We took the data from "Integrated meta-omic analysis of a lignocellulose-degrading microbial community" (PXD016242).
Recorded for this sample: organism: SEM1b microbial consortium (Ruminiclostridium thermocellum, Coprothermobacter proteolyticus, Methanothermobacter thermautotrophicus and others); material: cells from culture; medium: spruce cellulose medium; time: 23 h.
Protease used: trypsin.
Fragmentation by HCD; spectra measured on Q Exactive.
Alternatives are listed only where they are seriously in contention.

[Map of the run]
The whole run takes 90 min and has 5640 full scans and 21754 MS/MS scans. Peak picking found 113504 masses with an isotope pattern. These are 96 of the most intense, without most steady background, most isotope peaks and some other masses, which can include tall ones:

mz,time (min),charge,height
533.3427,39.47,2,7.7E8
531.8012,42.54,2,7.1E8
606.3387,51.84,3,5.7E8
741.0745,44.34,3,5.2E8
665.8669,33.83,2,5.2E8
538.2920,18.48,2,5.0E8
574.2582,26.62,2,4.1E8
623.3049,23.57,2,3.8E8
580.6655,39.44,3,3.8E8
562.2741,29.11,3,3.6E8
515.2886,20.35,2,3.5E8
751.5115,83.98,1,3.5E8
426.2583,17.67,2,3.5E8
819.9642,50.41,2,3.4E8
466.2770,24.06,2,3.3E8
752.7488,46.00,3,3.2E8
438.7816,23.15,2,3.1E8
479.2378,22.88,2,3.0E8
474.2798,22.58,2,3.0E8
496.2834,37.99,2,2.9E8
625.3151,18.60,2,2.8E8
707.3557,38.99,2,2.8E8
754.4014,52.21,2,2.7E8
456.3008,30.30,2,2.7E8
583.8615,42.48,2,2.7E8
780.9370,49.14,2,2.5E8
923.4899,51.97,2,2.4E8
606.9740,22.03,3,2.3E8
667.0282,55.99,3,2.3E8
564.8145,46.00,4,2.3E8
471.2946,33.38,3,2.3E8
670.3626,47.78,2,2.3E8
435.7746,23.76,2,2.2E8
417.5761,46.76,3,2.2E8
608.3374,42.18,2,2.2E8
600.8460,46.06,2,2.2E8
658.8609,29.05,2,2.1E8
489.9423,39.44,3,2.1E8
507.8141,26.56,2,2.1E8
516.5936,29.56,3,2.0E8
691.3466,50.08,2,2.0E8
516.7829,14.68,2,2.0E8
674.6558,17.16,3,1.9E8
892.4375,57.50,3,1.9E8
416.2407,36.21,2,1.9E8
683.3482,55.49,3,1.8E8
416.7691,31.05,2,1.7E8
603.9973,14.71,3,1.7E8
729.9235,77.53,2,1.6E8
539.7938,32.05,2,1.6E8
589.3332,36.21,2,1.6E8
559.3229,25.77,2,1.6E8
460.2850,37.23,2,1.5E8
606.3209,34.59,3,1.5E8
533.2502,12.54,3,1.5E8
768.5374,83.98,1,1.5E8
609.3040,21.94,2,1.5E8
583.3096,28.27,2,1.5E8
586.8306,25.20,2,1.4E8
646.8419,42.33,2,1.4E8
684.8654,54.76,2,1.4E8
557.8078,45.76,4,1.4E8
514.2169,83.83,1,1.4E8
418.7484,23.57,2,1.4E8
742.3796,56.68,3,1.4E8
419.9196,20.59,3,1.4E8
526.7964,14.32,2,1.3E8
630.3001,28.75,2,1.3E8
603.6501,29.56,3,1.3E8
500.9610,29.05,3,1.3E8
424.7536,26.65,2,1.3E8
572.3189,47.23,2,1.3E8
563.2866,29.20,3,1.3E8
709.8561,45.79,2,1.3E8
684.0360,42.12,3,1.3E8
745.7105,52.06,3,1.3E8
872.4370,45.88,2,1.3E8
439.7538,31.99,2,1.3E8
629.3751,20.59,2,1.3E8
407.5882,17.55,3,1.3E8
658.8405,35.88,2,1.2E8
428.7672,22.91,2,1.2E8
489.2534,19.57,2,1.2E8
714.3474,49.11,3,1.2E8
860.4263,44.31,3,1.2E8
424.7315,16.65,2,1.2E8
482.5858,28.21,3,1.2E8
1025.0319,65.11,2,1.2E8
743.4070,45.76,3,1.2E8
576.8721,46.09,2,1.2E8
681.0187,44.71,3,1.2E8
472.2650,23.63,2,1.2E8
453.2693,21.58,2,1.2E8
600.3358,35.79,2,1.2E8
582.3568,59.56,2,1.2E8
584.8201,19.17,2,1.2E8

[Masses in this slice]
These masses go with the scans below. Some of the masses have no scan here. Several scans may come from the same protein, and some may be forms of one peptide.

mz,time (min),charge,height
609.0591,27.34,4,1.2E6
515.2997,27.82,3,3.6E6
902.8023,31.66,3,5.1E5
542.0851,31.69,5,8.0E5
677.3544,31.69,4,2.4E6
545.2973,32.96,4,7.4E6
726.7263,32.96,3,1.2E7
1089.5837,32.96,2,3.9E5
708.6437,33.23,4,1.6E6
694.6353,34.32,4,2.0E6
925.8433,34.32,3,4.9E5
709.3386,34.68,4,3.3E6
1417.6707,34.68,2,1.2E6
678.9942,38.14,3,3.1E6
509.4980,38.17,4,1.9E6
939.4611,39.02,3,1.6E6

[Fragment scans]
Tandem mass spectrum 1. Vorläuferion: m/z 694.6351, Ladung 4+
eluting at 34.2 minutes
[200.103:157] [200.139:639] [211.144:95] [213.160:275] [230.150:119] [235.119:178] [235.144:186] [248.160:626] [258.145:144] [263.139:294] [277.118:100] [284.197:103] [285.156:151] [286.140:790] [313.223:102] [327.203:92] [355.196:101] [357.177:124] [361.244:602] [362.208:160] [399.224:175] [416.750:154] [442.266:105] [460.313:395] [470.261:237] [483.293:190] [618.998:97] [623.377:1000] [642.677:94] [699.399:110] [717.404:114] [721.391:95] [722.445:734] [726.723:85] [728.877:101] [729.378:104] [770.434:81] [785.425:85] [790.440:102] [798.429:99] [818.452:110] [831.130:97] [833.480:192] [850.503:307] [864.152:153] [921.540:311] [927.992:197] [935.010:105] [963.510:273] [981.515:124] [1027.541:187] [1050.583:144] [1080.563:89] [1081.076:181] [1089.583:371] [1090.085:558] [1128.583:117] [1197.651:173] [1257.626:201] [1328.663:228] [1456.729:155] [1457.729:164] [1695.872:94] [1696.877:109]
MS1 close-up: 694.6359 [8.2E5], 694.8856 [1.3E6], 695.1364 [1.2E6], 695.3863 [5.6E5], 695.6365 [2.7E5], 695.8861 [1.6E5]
Match: GQ(deam)VLAKPGSIKPHTYFEAQVYVLTK (95%)
Protein: Elongation factor Tu (tuf, A3DJ00, Acetivibrio thermocellus)
Assigned peaks:
[200.103:157](internal-AQ) [200.139:639](internal-AK) [211.144:95](?) [213.160:275](internal-VL) [230.150:119](y2-H2O) [235.119:178](internal-PH) [235.144:186](internal-VY-CO) [248.160:626](y2) [258.145:144](a3) [263.139:294](internal-VY) [277.118:100](internal-FE) [284.197:103](internal-VLA) [285.156:151](?) [286.140:790](b3) [313.223:102](internal-LAK) [327.203:92](?) [355.196:101](internal-PGSI) [357.177:124](?) [361.244:602](y3) [362.208:160](internal-VYV) [399.224:175](b4) [416.750:154](y7-H2O++) [442.266:105](a5) [460.313:395](y4) [470.261:237](b5) [483.293:190](internal-PGSIK) [618.998:97](b17+++) [623.377:1000](y5) [642.677:94](b18+++) [699.399:110](b14-H2O++) [717.404:114](?) [721.391:95](?) [722.445:734](y6) [726.723:85](y19+++) [728.877:101](?) [729.378:104](?) [770.434:81](?) [785.425:85](?) [790.440:102](?) [798.429:99](?) [818.452:110](?) [831.130:97](?) [833.480:192](y7-NH3) [850.503:307](y7) [864.152:153](?) [921.540:311](y8) [927.992:197](b17++) [935.010:105](?) [963.510:273](b18++) [981.515:124](?) [1027.541:187](b19++) [1050.583:144](y9) [1080.563:89](?) [1081.076:181](y19-NH3++) [1089.583:371](y19++) [1090.085:558](y19++ isotope) [1128.583:117](?) [1197.651:173](y10) [1257.626:201](?) [1328.663:228](?) [1456.729:155](?) [1457.729:164](?) [1695.872:94](y14) [1696.877:109](y14 isotope)

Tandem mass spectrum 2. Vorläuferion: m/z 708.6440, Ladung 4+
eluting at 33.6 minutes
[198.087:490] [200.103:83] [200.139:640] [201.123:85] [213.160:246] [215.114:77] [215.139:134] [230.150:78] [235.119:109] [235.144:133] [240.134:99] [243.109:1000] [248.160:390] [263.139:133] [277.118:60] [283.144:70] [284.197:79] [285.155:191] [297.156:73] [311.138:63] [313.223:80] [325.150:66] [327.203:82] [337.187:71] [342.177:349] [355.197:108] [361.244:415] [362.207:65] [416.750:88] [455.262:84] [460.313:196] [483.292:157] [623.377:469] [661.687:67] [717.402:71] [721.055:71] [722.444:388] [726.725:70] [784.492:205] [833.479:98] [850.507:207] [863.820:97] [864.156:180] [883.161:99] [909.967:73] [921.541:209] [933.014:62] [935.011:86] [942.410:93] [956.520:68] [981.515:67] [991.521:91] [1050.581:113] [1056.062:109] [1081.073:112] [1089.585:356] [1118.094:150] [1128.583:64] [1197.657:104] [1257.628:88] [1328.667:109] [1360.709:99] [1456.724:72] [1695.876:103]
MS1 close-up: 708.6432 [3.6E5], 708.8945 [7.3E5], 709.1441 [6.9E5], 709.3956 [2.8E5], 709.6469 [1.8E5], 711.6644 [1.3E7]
Compared with scan 1, the neutral mass is about 56.04 Da heavier. Recurring here: that scan's y6, y7, y8, y9, y10, y14, y19++ and y19+++. Moved by the same mass, divided by the ion's charge: that scan's b3 to 342.177, b4 to 455.262, b18++ to 991.521.
Match: (cam)-GQVLAKPGSIKPHTYFEAQVYVLTK (70%)
Protein: Elongation factor Tu (tuf, A3DJ00, Acetivibrio thermocellus), if the peptide is right
Assigned peaks:
[198.087:490](?) [200.103:83](internal-AQ) [200.139:640](internal-AK) [201.123:85](internal-SI) [213.160:246](internal-VL) [215.114:77](a2) [215.139:134](internal-LT) [230.150:78](y2-H2O) [235.119:109](internal-PH) [235.144:133](internal-VY-CO) [240.134:99](?) [243.109:1000](b2) [248.160:390](y2) [263.139:133](internal-VY) [277.118:60](internal-FE) [283.144:70](internal-YF-CO) [284.197:79](internal-VLA) [285.155:191](?) [297.156:73](?) [311.138:63](internal-YF) [313.223:80](internal-LAK) [325.150:66](b3-NH3) [327.203:82](?) [337.187:71](?) [342.177:349](b3) [355.197:108](internal-PGSI) [361.244:415](y3) [362.207:65](internal-VYV) [416.750:88](y7-H2O++) [455.262:84](b4) [460.313:196](y4) [483.292:157](internal-PGSIK) [623.377:469](y5) [661.687:67](?) [717.402:71](?) [721.055:71](?) [722.444:388](y6) [726.725:70](y19+++) [784.492:205](?) [833.479:98](y7-NH3) [850.507:207](y7) [863.820:97](y23+++) [864.156:180](y23+++ isotope) [883.161:99](?) [909.967:73](?) [921.541:209](y8) [933.014:62](?) [935.011:86](?) [942.410:93](?) [956.520:68](?) [981.515:67](?) [991.521:91](b18++) [1050.581:113](y9) [1056.062:109](?) [1081.073:112](y19-NH3++) [1089.585:356](y19++) [1118.094:150](?) [1128.583:64](?) [1197.657:104](y10) [1257.628:88](?) [1328.667:109](?) [1360.709:99](y11) [1456.724:72](?) [1695.876:103](y14)

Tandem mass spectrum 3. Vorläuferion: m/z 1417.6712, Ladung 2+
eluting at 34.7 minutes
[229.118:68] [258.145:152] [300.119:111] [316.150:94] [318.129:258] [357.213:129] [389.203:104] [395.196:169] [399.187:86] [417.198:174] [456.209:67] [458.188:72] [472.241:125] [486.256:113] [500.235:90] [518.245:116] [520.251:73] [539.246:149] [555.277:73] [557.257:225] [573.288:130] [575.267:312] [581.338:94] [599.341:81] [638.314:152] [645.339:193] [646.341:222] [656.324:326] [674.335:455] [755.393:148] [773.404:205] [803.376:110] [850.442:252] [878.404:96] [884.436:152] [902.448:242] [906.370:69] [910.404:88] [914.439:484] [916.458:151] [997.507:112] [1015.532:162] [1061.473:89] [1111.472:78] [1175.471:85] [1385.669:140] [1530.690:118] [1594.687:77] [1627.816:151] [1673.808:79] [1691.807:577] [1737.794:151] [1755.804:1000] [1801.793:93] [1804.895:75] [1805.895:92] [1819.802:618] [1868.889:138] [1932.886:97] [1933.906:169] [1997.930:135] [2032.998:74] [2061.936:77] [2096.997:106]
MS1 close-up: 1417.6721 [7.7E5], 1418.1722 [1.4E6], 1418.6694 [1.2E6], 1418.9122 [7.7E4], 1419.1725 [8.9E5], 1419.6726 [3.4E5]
Match: TTDVTGVVELPQGTEM(diox)VMPGDHITM(ox)K (20%); alternatively TTDVTGVVELPQGTEMVM(diox)PGDHITM(ox)K (20%)
Protein: Elongation factor Tu (tuf, A3DJ00, Acetivibrio thermocellus), if the peptide is right
Assigned peaks (best match):
[229.118:68](internal-VE) [258.145:152](internal-VTG) [300.119:111](b3-H2O) [316.150:94](internal-TDV) [318.129:258](b3) [357.213:129](internal-VTGV) [389.203:104](a4) [395.196:169](y3) [399.187:86](b4-H2O) [417.198:174](b4) [456.209:67](?) [458.188:72](?) [472.241:125](?) [486.256:113](?) [500.235:90](b5-H2O) [518.245:116](b5) [520.251:73](internal-PGDHI) [539.246:149](?) [555.277:73](?) [557.257:225](b6-H2O) [573.288:130](?) [575.267:312](b6) [581.338:94](y5-CH4SO) [599.341:81](?) [638.314:152](?) [645.339:193](y5) [646.341:222](a7) [656.324:326](b7-H2O) [674.335:455](b7) [755.393:148](b8-H2O) [773.404:205](b8) [803.376:110](?) [850.442:252](y8-CH4SO) [878.404:96](y16-CH4SO++) [884.436:152](b9-H2O) [902.448:242](b9) [906.370:69](?) [910.404:88](y16++) [914.439:484](y8) [916.458:151](?) [997.507:112](?) [1015.532:162](b10) [1061.473:89](?) [1111.472:78](?) [1175.471:85](?) [1385.669:140](precursor-CH4SO++) [1530.690:118](y14-CH4SO) [1594.687:77](y14) [1627.816:151](?) [1673.808:79](?) [1691.807:577](?) [1737.794:151](?) [1755.804:1000](y16-CH4SO) [1801.793:93](y16-H2O) [1804.895:75](?) [1805.895:92](?) [1819.802:618](y16) [1868.889:138](y17-CH4SO) [1932.886:97](y17) [1933.906:169](y17 isotope) [1997.930:135](y18-CH4SO) [2032.998:74](?) [2061.936:77](y18) [2096.997:106](y19-CH4SO)

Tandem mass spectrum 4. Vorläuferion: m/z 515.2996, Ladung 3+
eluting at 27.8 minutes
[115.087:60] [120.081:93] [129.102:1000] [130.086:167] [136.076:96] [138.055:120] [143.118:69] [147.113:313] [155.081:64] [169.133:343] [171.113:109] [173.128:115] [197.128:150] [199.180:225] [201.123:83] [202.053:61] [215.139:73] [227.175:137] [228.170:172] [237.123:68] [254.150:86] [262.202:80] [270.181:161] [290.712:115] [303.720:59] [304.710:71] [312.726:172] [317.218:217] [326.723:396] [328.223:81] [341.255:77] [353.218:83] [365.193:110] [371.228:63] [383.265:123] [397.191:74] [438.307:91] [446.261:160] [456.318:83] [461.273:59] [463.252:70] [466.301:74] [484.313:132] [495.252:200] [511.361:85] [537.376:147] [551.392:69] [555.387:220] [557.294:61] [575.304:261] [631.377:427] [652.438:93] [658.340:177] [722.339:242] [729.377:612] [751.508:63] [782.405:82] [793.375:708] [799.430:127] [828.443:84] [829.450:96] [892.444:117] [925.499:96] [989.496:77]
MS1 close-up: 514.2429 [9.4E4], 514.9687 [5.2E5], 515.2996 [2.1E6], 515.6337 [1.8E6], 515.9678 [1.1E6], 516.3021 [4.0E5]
Match: VKLITPVAM(ox)EEGLK (99%)
Protein: Elongation factor Tu (tuf, A3DJ00, Acetivibrio thermocellus)
Assigned peaks:
[115.087:60](?) [120.081:93](?) [129.102:1000](y1-H2O) [130.086:167](y1-NH3) [136.076:96](?) [138.055:120](?) [143.118:69](?) [147.113:313](y1) [155.081:64](?) [169.133:343](?) [171.113:109](?) [173.128:115](?) [197.128:150](?) [199.180:225](?) [201.123:83](?) [202.053:61](?) [215.139:73](?) [227.175:137](?) [228.170:172](b2) [237.123:68](?) [254.150:86](?) [262.202:80](?) [270.181:161](?) [290.712:115](?) [303.720:59](?) [304.710:71](?) [312.726:172](?) [317.218:217](y3) [326.723:396](b6++) [328.223:81](internal-LIT) [341.255:77](b3) [353.218:83](?) [365.193:110](y7-CH4SO++) [371.228:63](?) [383.265:123](?) [397.191:74](y7++) [438.307:91](?) [446.261:160](y4) [456.318:83](internal-KLIT) [461.273:59](?) [463.252:70](y9-CH4SO++) [466.301:74](?) [484.313:132](?) [495.252:200](y9++) [511.361:85](?) [537.376:147](b5-H2O) [551.392:69](?) [555.387:220](b5) [557.294:61](y5-H2O) [575.304:261](y5) [631.377:427](?) [652.438:93](b6) [658.340:177](y6-CH4SO) [722.339:242](y6) [729.377:612](y7-CH4SO) [751.508:63](b7) [782.405:82](?) [793.375:708](y7) [799.430:127](?) [828.443:84](y8-CH4SO) [829.450:96](?) [892.444:117](y8) [925.499:96](y9-CH4SO) [989.496:77](y9)

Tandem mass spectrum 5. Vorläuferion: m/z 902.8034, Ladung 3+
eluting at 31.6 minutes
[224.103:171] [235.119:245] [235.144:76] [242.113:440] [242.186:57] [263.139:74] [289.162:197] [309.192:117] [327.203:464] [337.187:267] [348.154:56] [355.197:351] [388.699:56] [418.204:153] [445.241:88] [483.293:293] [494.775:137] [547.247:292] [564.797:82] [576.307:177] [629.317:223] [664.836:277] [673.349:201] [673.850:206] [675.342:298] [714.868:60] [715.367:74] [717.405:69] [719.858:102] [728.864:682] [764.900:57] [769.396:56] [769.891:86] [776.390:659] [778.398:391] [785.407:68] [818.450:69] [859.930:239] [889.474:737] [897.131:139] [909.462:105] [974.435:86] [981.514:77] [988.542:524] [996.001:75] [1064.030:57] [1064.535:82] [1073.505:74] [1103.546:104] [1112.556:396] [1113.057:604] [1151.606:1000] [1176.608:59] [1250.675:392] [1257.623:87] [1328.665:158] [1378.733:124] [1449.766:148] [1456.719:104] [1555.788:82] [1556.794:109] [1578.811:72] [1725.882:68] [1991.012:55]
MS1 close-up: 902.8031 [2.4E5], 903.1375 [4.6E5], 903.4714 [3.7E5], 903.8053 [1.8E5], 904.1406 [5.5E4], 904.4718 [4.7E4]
Match: PGSIKPHTYFEAQVYVLTKEEGGR (99%)
Protein: Elongation factor Tu (tuf, A3DJ00, Acetivibrio thermocellus)
Assigned peaks:
[224.103:171](b3-H2O) [235.119:245](internal-PH) [235.144:76](internal-VY-CO) [242.113:440](b3) [242.186:57](internal-IK) [263.139:74](internal-VY) [289.162:197](y3) [309.192:117](?) [327.203:464](a4) [337.187:267](b4-H2O) [348.154:56](internal-FEA) [355.197:351](b4) [388.699:56](y7++) [418.204:153](y4) [445.241:88](y8++) [483.293:293](b5) [494.775:137](y9++) [547.247:292](y5) [564.797:82](b10++) [576.307:177](y10++) [629.317:223](b11++) [664.836:277](b12++) [673.349:201](?) [673.850:206](?) [675.342:298](y6) [714.868:60](?) [715.367:74](?) [717.405:69](b7) [719.858:102](b13-H2O++) [728.864:682](b13++) [764.900:57](?) [769.396:56](b14-H2O++) [769.891:86](b14-NH3++) [776.390:659](y7) [778.398:391](b14++) [785.407:68](?) [818.450:69](b8) [859.930:239](b15++) [889.474:737](y8) [897.131:139](precursor-NH3+++) [909.462:105](b16++) [974.435:86](?) [981.514:77](b9) [988.542:524](y9) [996.001:75](?) [1064.030:57](y18++) [1064.535:82](y18++ isotope) [1073.505:74](?) [1103.546:104](y19-H2O++) [1112.556:396](y19++) [1113.057:604](y19++ isotope) [1151.606:1000](y10) [1176.608:59](y20++) [1250.675:392](y11) [1257.623:87](b11) [1328.665:158](b12) [1378.733:124](y12) [1449.766:148](y13) [1456.719:104](b13) [1555.788:82](b14) [1556.794:109](b14 isotope) [1578.811:72](y14) [1725.882:68](y15) [1991.012:55](?)

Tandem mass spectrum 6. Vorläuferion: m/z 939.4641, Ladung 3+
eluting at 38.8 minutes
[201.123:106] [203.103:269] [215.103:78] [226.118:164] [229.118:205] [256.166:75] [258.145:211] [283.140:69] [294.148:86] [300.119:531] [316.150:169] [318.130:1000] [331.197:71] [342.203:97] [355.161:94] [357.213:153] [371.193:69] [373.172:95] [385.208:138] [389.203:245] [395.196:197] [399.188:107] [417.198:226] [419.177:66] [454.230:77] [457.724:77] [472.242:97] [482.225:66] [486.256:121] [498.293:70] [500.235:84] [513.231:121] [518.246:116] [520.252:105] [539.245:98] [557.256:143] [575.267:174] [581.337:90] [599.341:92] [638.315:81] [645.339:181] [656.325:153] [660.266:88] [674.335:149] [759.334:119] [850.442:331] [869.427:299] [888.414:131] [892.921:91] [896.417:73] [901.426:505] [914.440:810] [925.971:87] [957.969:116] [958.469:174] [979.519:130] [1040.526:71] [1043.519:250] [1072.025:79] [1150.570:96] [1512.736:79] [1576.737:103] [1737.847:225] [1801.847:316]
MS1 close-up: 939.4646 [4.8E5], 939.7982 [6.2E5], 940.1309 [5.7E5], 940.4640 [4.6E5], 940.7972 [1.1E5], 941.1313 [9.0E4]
Match: TTDVTGVVELPQGTE(me)MVMPGDHITM(ox)K (75%)
Protein: Elongation factor Tu (tuf, A3DJ00, Acetivibrio thermocellus), if the peptide is right
Assigned peaks:
[201.123:106](internal-VT) [203.103:269](b2) [215.103:78](internal-DV) [226.118:164](internal-PQ) [229.118:205](internal-VE) [256.166:75](internal-GVV) [258.145:211](internal-VTG) [283.140:69](internal-PQG) [294.148:86](y2) [300.119:531](b3-H2O) [316.150:169](internal-TDV) [318.130:1000](b3) [331.197:71](y3-CH4SO) [342.203:97](internal-VEL) [355.161:94](?) [357.213:153](internal-VTGV) [371.193:69](?) [373.172:95](internal-DVTG) [385.208:138](internal-GVVE) [389.203:245](a4) [395.196:197](y3) [399.188:107](b4-H2O) [417.198:226](b4) [419.177:66](?) [454.230:77](?) [457.724:77](y8++) [472.242:97](?) [482.225:66](?) [486.256:121](?) [498.293:70](?) [500.235:84](b5-H2O) [513.231:121](?) [518.246:116](b5) [520.252:105](internal-PGDHI) [539.245:98](?) [557.256:143](b6-H2O) [575.267:174](b6) [581.337:90](y5-CH4SO) [599.341:92](?) [638.315:81](?) [645.339:181](y5) [656.325:153](b7-H2O) [660.266:88](?) [674.335:149](b7) [759.334:119](?) [850.442:331](y8-CH4SO) [869.427:299](?) [888.414:131](?) [892.921:91](?) [896.417:73](?) [901.426:505](y16++) [914.440:810](y8) [925.971:87](?) [957.969:116](?) [958.469:174](?) [979.519:130](?) [1040.526:71](?) [1043.519:250](?) [1072.025:79](y19++) [1150.570:96](?) [1512.736:79](?) [1576.737:103](?) [1737.847:225](?) [1801.847:316](?)

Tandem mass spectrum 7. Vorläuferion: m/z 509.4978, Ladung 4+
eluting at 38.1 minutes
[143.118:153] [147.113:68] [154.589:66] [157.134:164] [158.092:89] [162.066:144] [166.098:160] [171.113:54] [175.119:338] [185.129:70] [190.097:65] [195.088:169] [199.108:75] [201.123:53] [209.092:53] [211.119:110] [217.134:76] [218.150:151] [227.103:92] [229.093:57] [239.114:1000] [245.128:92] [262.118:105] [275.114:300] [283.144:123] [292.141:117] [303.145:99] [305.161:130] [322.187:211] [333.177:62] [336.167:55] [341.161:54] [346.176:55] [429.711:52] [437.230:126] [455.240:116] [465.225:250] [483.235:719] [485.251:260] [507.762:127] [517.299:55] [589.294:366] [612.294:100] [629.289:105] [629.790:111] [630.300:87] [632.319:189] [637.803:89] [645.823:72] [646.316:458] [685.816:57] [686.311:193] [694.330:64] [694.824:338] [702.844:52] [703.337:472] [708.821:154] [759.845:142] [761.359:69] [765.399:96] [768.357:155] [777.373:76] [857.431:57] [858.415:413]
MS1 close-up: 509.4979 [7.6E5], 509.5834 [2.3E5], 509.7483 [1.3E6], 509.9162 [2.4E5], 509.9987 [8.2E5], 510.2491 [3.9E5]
Match: HTPFFNNYRPQ(deam)FYFR (99%)
Protein: Elongation factor Tu (tuf, A3DJ00, Acetivibrio thermocellus)
Assigned peaks:
[143.118:153](?) [147.113:68](?) [154.589:66](?) [157.134:164](?) [158.092:89](y1-NH3) [162.066:144](?) [166.098:160](?) [171.113:54](internal-TP-CO) [175.119:338](y1) [185.129:70](?) [190.097:65](?) [195.088:169](?) [199.108:75](internal-TP) [201.123:53](?) [209.092:53](?) [211.119:110](a2) [217.134:76](internal-PF-CO) [218.150:151](?) [227.103:92](internal-PQ(deam)) [229.093:57](internal-NN) [239.114:1000](b2) [245.128:92](internal-PF) [262.118:105](internal-FN) [275.114:300](?) [283.144:123](?) [292.141:117](?) [303.145:99](?) [305.161:130](y2-NH3) [322.187:211](y2) [333.177:62](?) [336.167:55](b3) [341.161:54](?) [346.176:55](internal-TPF) [429.711:52](y6++) [437.230:126](?) [455.240:116](a4) [465.225:250](b4-H2O) [483.235:719](b4) [485.251:260](y3) [507.762:127](y7++) [517.299:55](?) [589.294:366](y8++) [612.294:100](b5-H2O) [629.289:105](b10-NH3++) [629.790:111](b10-NH3++ isotope) [630.300:87](b5) [632.319:189](y4) [637.803:89](b10++) [645.823:72](?) [646.316:458](y9++) [685.816:57](?) [686.311:193](?) [694.330:64](?) [694.824:338](y10-NH3++) [702.844:52](?) [703.337:472](y10++) [708.821:154](?) [759.845:142](?) [761.359:69](y5) [765.399:96](?) [768.357:155](y11-NH3++) [777.373:76](?) [857.431:57](?) [858.415:413](y6)

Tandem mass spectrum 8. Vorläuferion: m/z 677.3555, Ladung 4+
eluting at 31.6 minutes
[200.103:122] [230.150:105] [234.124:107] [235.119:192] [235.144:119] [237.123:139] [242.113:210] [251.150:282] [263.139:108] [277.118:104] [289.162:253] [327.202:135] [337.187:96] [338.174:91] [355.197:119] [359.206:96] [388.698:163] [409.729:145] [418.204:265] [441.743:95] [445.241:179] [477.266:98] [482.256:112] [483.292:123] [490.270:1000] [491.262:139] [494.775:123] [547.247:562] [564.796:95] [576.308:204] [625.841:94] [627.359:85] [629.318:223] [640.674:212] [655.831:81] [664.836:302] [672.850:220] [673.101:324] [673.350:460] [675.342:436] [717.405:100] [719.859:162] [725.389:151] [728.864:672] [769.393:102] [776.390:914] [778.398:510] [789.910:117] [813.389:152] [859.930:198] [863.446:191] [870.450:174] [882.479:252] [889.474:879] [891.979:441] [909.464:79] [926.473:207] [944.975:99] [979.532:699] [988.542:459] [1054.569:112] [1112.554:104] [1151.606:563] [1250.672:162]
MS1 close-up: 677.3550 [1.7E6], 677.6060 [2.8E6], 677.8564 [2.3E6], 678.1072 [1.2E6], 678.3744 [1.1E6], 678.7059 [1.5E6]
The same neutral mass as scan 5, at another charge and at about the same time. Recurring here: that scan's y8, y8++, y9, y9++, y10, y10++, y11 and y19++.
Match: PGSIKPHTYFEAQVYVLTKEEGGR (99%)
Protein: Elongation factor Tu (tuf, A3DJ00, Acetivibrio thermocellus)
Assigned peaks:
[200.103:122](internal-AQ) [230.150:105](internal-TK) [234.124:107](?) [235.119:192](internal-PH) [235.144:119](internal-VY-CO) [237.123:139](?) [242.113:210](b3) [251.150:282](?) [263.139:108](internal-VY) [277.118:104](internal-FE) [289.162:253](y3) [327.202:135](a4) [337.187:96](b4-H2O) [338.174:91](y6++) [355.197:119](b4) [359.206:96](b7++) [388.698:163](y7++) [409.729:145](b8++) [418.204:265](y4) [441.743:95](?) [445.241:179](y8++) [477.266:98](?) [482.256:112](b9-H2O++) [483.292:123](b5) [490.270:1000](internal-QVYV) [491.262:139](b9++) [494.775:123](y9++) [547.247:562](y5) [564.796:95](b10++) [576.308:204](y10++) [625.841:94](y11++) [627.359:85](?) [629.318:223](b11++) [640.674:212](?) [655.831:81](b12-H2O++) [664.836:302](b12++) [672.850:220](precursor-H2O++++) [673.101:324](precursor-NH3++++) [673.350:460](precursor-NH3++++ isotope) [675.342:436](y6) [717.405:100](b7) [719.859:162](b13-H2O++) [725.389:151](y13++) [728.864:672](b13++) [769.393:102](b14-H2O++) [776.390:914](y7) [778.398:510](b14++) [789.910:117](y14++) [813.389:152](?) [859.930:198](b15++) [863.446:191](y15++) [870.450:174](y23+++) [882.479:252](?) [889.474:879](y8) [891.979:441](?) [909.464:79](b16++) [926.473:207](?) [944.975:99](y16++) [979.532:699](?) [988.542:459](y9) [1054.569:112](?) [1112.554:104](y19++) [1151.606:563](y10) [1250.672:162](y11)

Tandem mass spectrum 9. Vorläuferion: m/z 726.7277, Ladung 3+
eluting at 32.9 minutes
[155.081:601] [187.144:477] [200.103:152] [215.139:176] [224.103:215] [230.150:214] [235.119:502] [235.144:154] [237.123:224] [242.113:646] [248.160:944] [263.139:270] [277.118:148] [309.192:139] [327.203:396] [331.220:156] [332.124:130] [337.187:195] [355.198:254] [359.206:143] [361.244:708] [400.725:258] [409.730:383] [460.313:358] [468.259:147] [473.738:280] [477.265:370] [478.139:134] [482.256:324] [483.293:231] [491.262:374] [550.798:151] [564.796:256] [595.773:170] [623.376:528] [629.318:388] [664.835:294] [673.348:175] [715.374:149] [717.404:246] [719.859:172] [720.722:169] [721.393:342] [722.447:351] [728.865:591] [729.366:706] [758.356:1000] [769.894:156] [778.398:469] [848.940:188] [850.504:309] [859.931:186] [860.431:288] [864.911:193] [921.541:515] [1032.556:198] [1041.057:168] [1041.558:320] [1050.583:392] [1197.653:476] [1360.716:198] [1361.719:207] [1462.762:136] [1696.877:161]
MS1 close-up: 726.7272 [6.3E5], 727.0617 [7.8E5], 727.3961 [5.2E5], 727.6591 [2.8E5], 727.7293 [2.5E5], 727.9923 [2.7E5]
Relative to scan 5, this peptide measures about 528.23 Da lighter. Recurring here: that scan's b5, b7, b10++, b11++, b12++, b13++, b14++ and b15++. Moved by the same mass: that scan's y7 to 248.160 (y2 here), y8 to 361.244 (y3 here), y9 to 460.313 (y4 here), y10 to 623.376 (y5 here), y11 to 722.447 (y6 here).
Match: PGSIKPHTYFEAQVYVLTK (99%)
Protein: Elongation factor Tu (tuf, A3DJ00, Acetivibrio thermocellus)
Assigned peaks:
[155.081:601](b2) [187.144:477](internal-LT-CO) [200.103:152](internal-AQ) [215.139:176](internal-LT) [224.103:215](b3-H2O) [230.150:214](y2-H2O) [235.119:502](internal-PH) [235.144:154](internal-VY-CO) [237.123:224](?) [242.113:646](b3) [248.160:944](y2) [263.139:270](internal-VY) [277.118:148](internal-FE) [309.192:139](?) [327.203:396](a4) [331.220:156](?) [332.124:130](?) [337.187:195](b4-H2O) [355.198:254](b4) [359.206:143](b7++) [361.244:708](y3) [400.725:258](b8-H2O++) [409.730:383](b8++) [460.313:358](y4) [468.259:147](?) [473.738:280](?) [477.265:370](?) [478.139:134](?) [482.256:324](b9-H2O++) [483.293:231](b5) [491.262:374](b9++) [550.798:151](?) [564.796:256](b10++) [595.773:170](?) [623.376:528](y5) [629.318:388](b11++) [664.835:294](b12++) [673.348:175](?) [715.374:149](?) [717.404:246](b7) [719.859:172](b13-H2O++) [720.722:169](precursor-H2O+++) [721.393:342](?) [722.447:351](y6) [728.865:591](b13++) [729.366:706](b13++ isotope) [758.356:1000](?) [769.894:156](?) [778.398:469](b14++) [848.940:188](?) [850.504:309](y7) [859.931:186](b15++) [860.431:288](b15++ isotope) [864.911:193](?) [921.541:515](y8) [1032.556:198](?) [1041.057:168](y18++) [1041.558:320](y18++ isotope) [1050.583:392](y9) [1197.653:476](y10) [1360.716:198](y11) [1361.719:207](y11 isotope) [1462.762:136](?) [1696.877:161](?)

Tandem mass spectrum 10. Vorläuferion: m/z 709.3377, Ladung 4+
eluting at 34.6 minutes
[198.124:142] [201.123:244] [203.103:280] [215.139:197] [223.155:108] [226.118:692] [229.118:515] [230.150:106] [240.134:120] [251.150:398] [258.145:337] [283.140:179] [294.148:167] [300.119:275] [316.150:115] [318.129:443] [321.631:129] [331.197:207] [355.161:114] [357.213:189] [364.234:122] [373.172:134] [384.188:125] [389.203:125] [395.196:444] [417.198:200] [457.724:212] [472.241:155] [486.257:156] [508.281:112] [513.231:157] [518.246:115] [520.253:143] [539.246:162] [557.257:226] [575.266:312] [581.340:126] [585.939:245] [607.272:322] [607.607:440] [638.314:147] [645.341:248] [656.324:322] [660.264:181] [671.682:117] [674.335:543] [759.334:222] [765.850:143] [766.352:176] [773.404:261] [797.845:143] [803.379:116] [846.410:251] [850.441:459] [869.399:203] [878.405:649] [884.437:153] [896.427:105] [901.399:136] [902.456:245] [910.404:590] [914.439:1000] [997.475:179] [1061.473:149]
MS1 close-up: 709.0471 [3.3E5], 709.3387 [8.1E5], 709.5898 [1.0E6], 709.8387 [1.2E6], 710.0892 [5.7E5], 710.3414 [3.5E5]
Match: TTDVTGVVELPQGTEMVM(diox)PGDHITM(ox)K (60%); alternatively TTDVTGVVELPQGTEM(diox)VMPGDHITM(ox)K (30%)
Protein: Elongation factor Tu (tuf, A3DJ00, Acetivibrio thermocellus)
Assigned peaks (best match):
[198.124:142](internal-PQ-CO) [201.123:244](internal-VT) [203.103:280](b2) [215.139:197](internal-IT) [223.155:108](internal-HI-CO) [226.118:692](internal-PQ) [229.118:515](internal-VE) [230.150:106](y2-CH4SO) [240.134:120](internal-VTG-H2O) [251.150:398](internal-HI) [258.145:337](internal-VTG) [283.140:179](internal-PQG) [294.148:167](y2) [300.119:275](b3-H2O) [316.150:115](internal-TDV) [318.129:443](b3) [321.631:129](?) [331.197:207](y3-CH4SO) [355.161:114](?) [357.213:189](internal-VTGV) [364.234:122](?) [373.172:134](internal-DVTG) [384.188:125](internal-PQGT) [389.203:125](a4) [395.196:444](y3) [417.198:200](b4) [457.724:212](y8++) [472.241:155](?) [486.257:156](?) [508.281:112](y4) [513.231:157](y13+++) [518.246:115](b5) [520.253:143](internal-PGDHI) [539.246:162](?) [557.257:226](b6-H2O) [575.266:312](b6) [581.340:126](y5-CH4SO) [585.939:245](?) [607.272:322](y16+++) [607.607:440](y16+++ isotope) [638.314:147](?) [645.341:248](y5) [656.324:322](b7-H2O) [660.264:181](?) [671.682:117](?) [674.335:543](b7) [759.334:222](?) [765.850:143](y14-CH4SO++) [766.352:176](y14-CH4SO++ isotope) [773.404:261](b8) [797.845:143](y14++) [803.379:116](?) [846.410:251](?) [850.441:459](y8-CH4SO) [869.399:203](?) [878.405:649](y16-CH4SO++) [884.437:153](b9-H2O) [896.427:105](y8-H2O) [901.399:136](y16-H2O++) [902.456:245](?) [910.404:590](y16++) [914.439:1000](y8) [997.475:179](?) [1061.473:149](?)

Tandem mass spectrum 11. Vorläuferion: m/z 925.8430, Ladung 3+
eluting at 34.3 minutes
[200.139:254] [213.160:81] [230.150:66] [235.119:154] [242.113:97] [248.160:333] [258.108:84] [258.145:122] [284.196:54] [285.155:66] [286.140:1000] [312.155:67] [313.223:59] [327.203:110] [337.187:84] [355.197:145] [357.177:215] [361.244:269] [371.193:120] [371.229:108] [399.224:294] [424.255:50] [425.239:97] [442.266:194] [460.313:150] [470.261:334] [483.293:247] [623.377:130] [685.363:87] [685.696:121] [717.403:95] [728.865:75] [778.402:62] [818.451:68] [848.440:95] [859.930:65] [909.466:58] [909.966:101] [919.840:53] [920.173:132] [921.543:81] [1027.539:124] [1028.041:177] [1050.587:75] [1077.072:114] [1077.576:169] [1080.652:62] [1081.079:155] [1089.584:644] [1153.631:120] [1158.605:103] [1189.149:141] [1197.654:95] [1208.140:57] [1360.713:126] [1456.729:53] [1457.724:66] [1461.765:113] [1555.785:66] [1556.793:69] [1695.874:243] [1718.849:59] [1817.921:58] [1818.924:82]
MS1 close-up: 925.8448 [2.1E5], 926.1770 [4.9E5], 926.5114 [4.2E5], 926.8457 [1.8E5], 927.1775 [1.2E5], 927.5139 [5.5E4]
The same neutral mass as scan 1, in a different charge state and at about the same time. Recurring here: that scan's y3, y4, y5, y8, y9, y10, y14 and y19++.
Match: GQ(deam)VLAKPGSIKPHTYFEAQVYVLTK (95%)
Protein: Elongation factor Tu (tuf, A3DJ00, Acetivibrio thermocellus)
Assigned peaks:
[200.139:254](internal-AK) [213.160:81](internal-VL) [230.150:66](y2-H2O) [235.119:154](internal-PH) [242.113:97](internal-PGS) [248.160:333](y2) [258.108:84](?) [258.145:122](a3) [284.196:54](internal-VLA) [285.155:66](?) [286.140:1000](b3) [312.155:67](?) [313.223:59](internal-LAK) [327.203:110](?) [337.187:84](?) [355.197:145](internal-PGSI) [357.177:215](?) [361.244:269](y3) [371.193:120](?) [371.229:108](a4) [399.224:294](b4) [424.255:50](?) [425.239:97](?) [442.266:194](a5) [460.313:150](y4) [470.261:334](b5) [483.293:247](internal-PGSIK) [623.377:130](y5) [685.363:87](?) [685.696:121](?) [717.403:95](?) [728.865:75](?) [778.402:62](?) [818.451:68](?) [848.440:95](y14++) [859.930:65](?) [909.466:58](?) [909.966:101](?) [919.840:53](precursor-H2O+++) [920.173:132](precursor-NH3+++) [921.543:81](y8) [1027.539:124](b19++) [1028.041:177](b19++ isotope) [1050.587:75](y9) [1077.072:114](b20++) [1077.576:169](b20++ isotope) [1080.652:62](?) [1081.079:155](y19-NH3++) [1089.584:644](y19++) [1153.631:120](y20++) [1158.605:103](b21++) [1189.149:141](y21++) [1197.654:95](y10) [1208.140:57](b22++) [1360.713:126](y11) [1456.729:53](?) [1457.724:66](?) [1461.765:113](y12) [1555.785:66](?) [1556.793:69](?) [1695.874:243](y14) [1718.849:59](?) [1817.921:58](?) [1818.924:82](?)

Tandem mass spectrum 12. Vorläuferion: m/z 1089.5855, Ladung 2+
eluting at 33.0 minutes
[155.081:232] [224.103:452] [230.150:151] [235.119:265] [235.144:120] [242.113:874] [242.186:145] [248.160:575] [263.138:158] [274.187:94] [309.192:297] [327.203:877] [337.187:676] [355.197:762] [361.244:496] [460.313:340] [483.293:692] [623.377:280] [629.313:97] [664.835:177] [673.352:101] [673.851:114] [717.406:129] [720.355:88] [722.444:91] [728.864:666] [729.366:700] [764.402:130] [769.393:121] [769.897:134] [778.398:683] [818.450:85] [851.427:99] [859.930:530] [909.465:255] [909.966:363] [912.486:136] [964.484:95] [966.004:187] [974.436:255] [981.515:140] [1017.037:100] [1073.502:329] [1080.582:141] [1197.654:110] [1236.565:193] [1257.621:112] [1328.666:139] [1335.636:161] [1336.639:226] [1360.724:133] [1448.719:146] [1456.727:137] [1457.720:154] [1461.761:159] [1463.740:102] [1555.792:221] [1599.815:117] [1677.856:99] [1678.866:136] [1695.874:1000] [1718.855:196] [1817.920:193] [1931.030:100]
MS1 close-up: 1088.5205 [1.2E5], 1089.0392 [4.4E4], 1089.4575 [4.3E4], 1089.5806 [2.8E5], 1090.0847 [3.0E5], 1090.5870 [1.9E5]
The same neutral mass as scan 9, in a different charge state and at about the same time. Shared peaks include that scan's b15++, y2, y3, y4, y5, y6, y10 and y11.
Match: PGSIKPHTYFEAQVYVLTK (99%)
Protein: Elongation factor Tu (tuf, A3DJ00, Acetivibrio thermocellus)
Assigned peaks:
[155.081:232](b2) [224.103:452](b3-H2O) [230.150:151](y2-H2O) [235.119:265](internal-PH) [235.144:120](internal-VY-CO) [242.113:874](b3) [242.186:145](internal-IK) [248.160:575](y2) [263.138:158](internal-VY) [274.187:94](?) [309.192:297](?) [327.203:877](a4) [337.187:676](b4-H2O) [355.197:762](b4) [361.244:496](y3) [460.313:340](y4) [483.293:692](b5) [623.377:280](y5) [629.313:97](b11++) [664.835:177](b12++) [673.352:101](?) [673.851:114](?) [717.406:129](b7) [720.355:88](b13-NH3++) [722.444:91](y6) [728.864:666](b13++) [729.366:700](b13++ isotope) [764.402:130](?) [769.393:121](b14-H2O++) [769.897:134](b14-H2O++ isotope) [778.398:683](b14++) [818.450:85](b8) [851.427:99](?) [859.930:530](b15++) [909.465:255](b16++) [909.966:363](b16++ isotope) [912.486:136](y15++) [964.484:95](b9-NH3) [966.004:187](b17++) [974.436:255](?) [981.515:140](b9) [1017.037:100](?) [1073.502:329](?) [1080.582:141](precursor-H2O++) [1197.654:110](y10) [1236.565:193](?) [1257.621:112](b11) [1328.666:139](b12) [1335.636:161](?) [1336.639:226](?) [1360.724:133](y11) [1448.719:146](?) [1456.727:137](b13) [1457.720:154](b13 isotope) [1461.761:159](y12) [1463.740:102](?) [1555.792:221](b14) [1599.815:117](?) [1677.856:99](y14-H2O) [1678.866:136](y14-H2O isotope) [1695.874:1000](y14) [1718.855:196](b15) [1817.920:193](b16) [1931.030:100](?)

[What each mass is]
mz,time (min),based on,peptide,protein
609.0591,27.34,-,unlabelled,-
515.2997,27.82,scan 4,VKLITPVAM(ox)EEGLK,tuf
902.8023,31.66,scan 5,PGSIKPHTYFEAQVYVLTKEEGGR,tuf
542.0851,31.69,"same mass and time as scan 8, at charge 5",PGSIKPHTYFEAQVYVLTKEEGGR,tuf
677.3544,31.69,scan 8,PGSIKPHTYFEAQVYVLTKEEGGR,tuf
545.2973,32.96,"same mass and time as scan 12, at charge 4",PGSIKPHTYFEAQVYVLTK,tuf
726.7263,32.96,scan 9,PGSIKPHTYFEAQVYVLTK,tuf
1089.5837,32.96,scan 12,PGSIKPHTYFEAQVYVLTK,tuf
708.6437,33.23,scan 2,(cam)-GQVLAKPGSIKPHTYFEAQVYVLTK (uncertain),"tuf, if the peptide is right"
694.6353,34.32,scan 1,GQ(deam)VLAKPGSIKPHTYFEAQVYVLTK,tuf
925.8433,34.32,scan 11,GQ(deam)VLAKPGSIKPHTYFEAQVYVLTK,tuf
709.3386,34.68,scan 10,TTDVTGVVELPQGTEMVM(diox)PGDHITM(ox)K (site uncertain),tuf
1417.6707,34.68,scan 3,TTDVTGVVELPQGTEM(diox)VMPGDHITM(ox)K (only a guess),"tuf, if the peptide is right"
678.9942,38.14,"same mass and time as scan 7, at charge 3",HTPFFNNYRPQ(deam)FYFR,tuf
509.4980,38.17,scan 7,HTPFFNNYRPQ(deam)FYFR,tuf
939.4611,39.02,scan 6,TTDVTGVVELPQGTE(me)MVMPGDHITM(ox)K (uncertain),"tuf, if the peptide is right"

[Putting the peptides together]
- Scans 1, 4, 5, 7, 8, 9, 10, 11 and 12: 6 peptides of Elongation factor Tu (tuf, A3DJ00, Acetivibrio thermocellus). These scans cover residues 296-380 of its 400 residues. Scans 2, 3 and 6 may belong here too.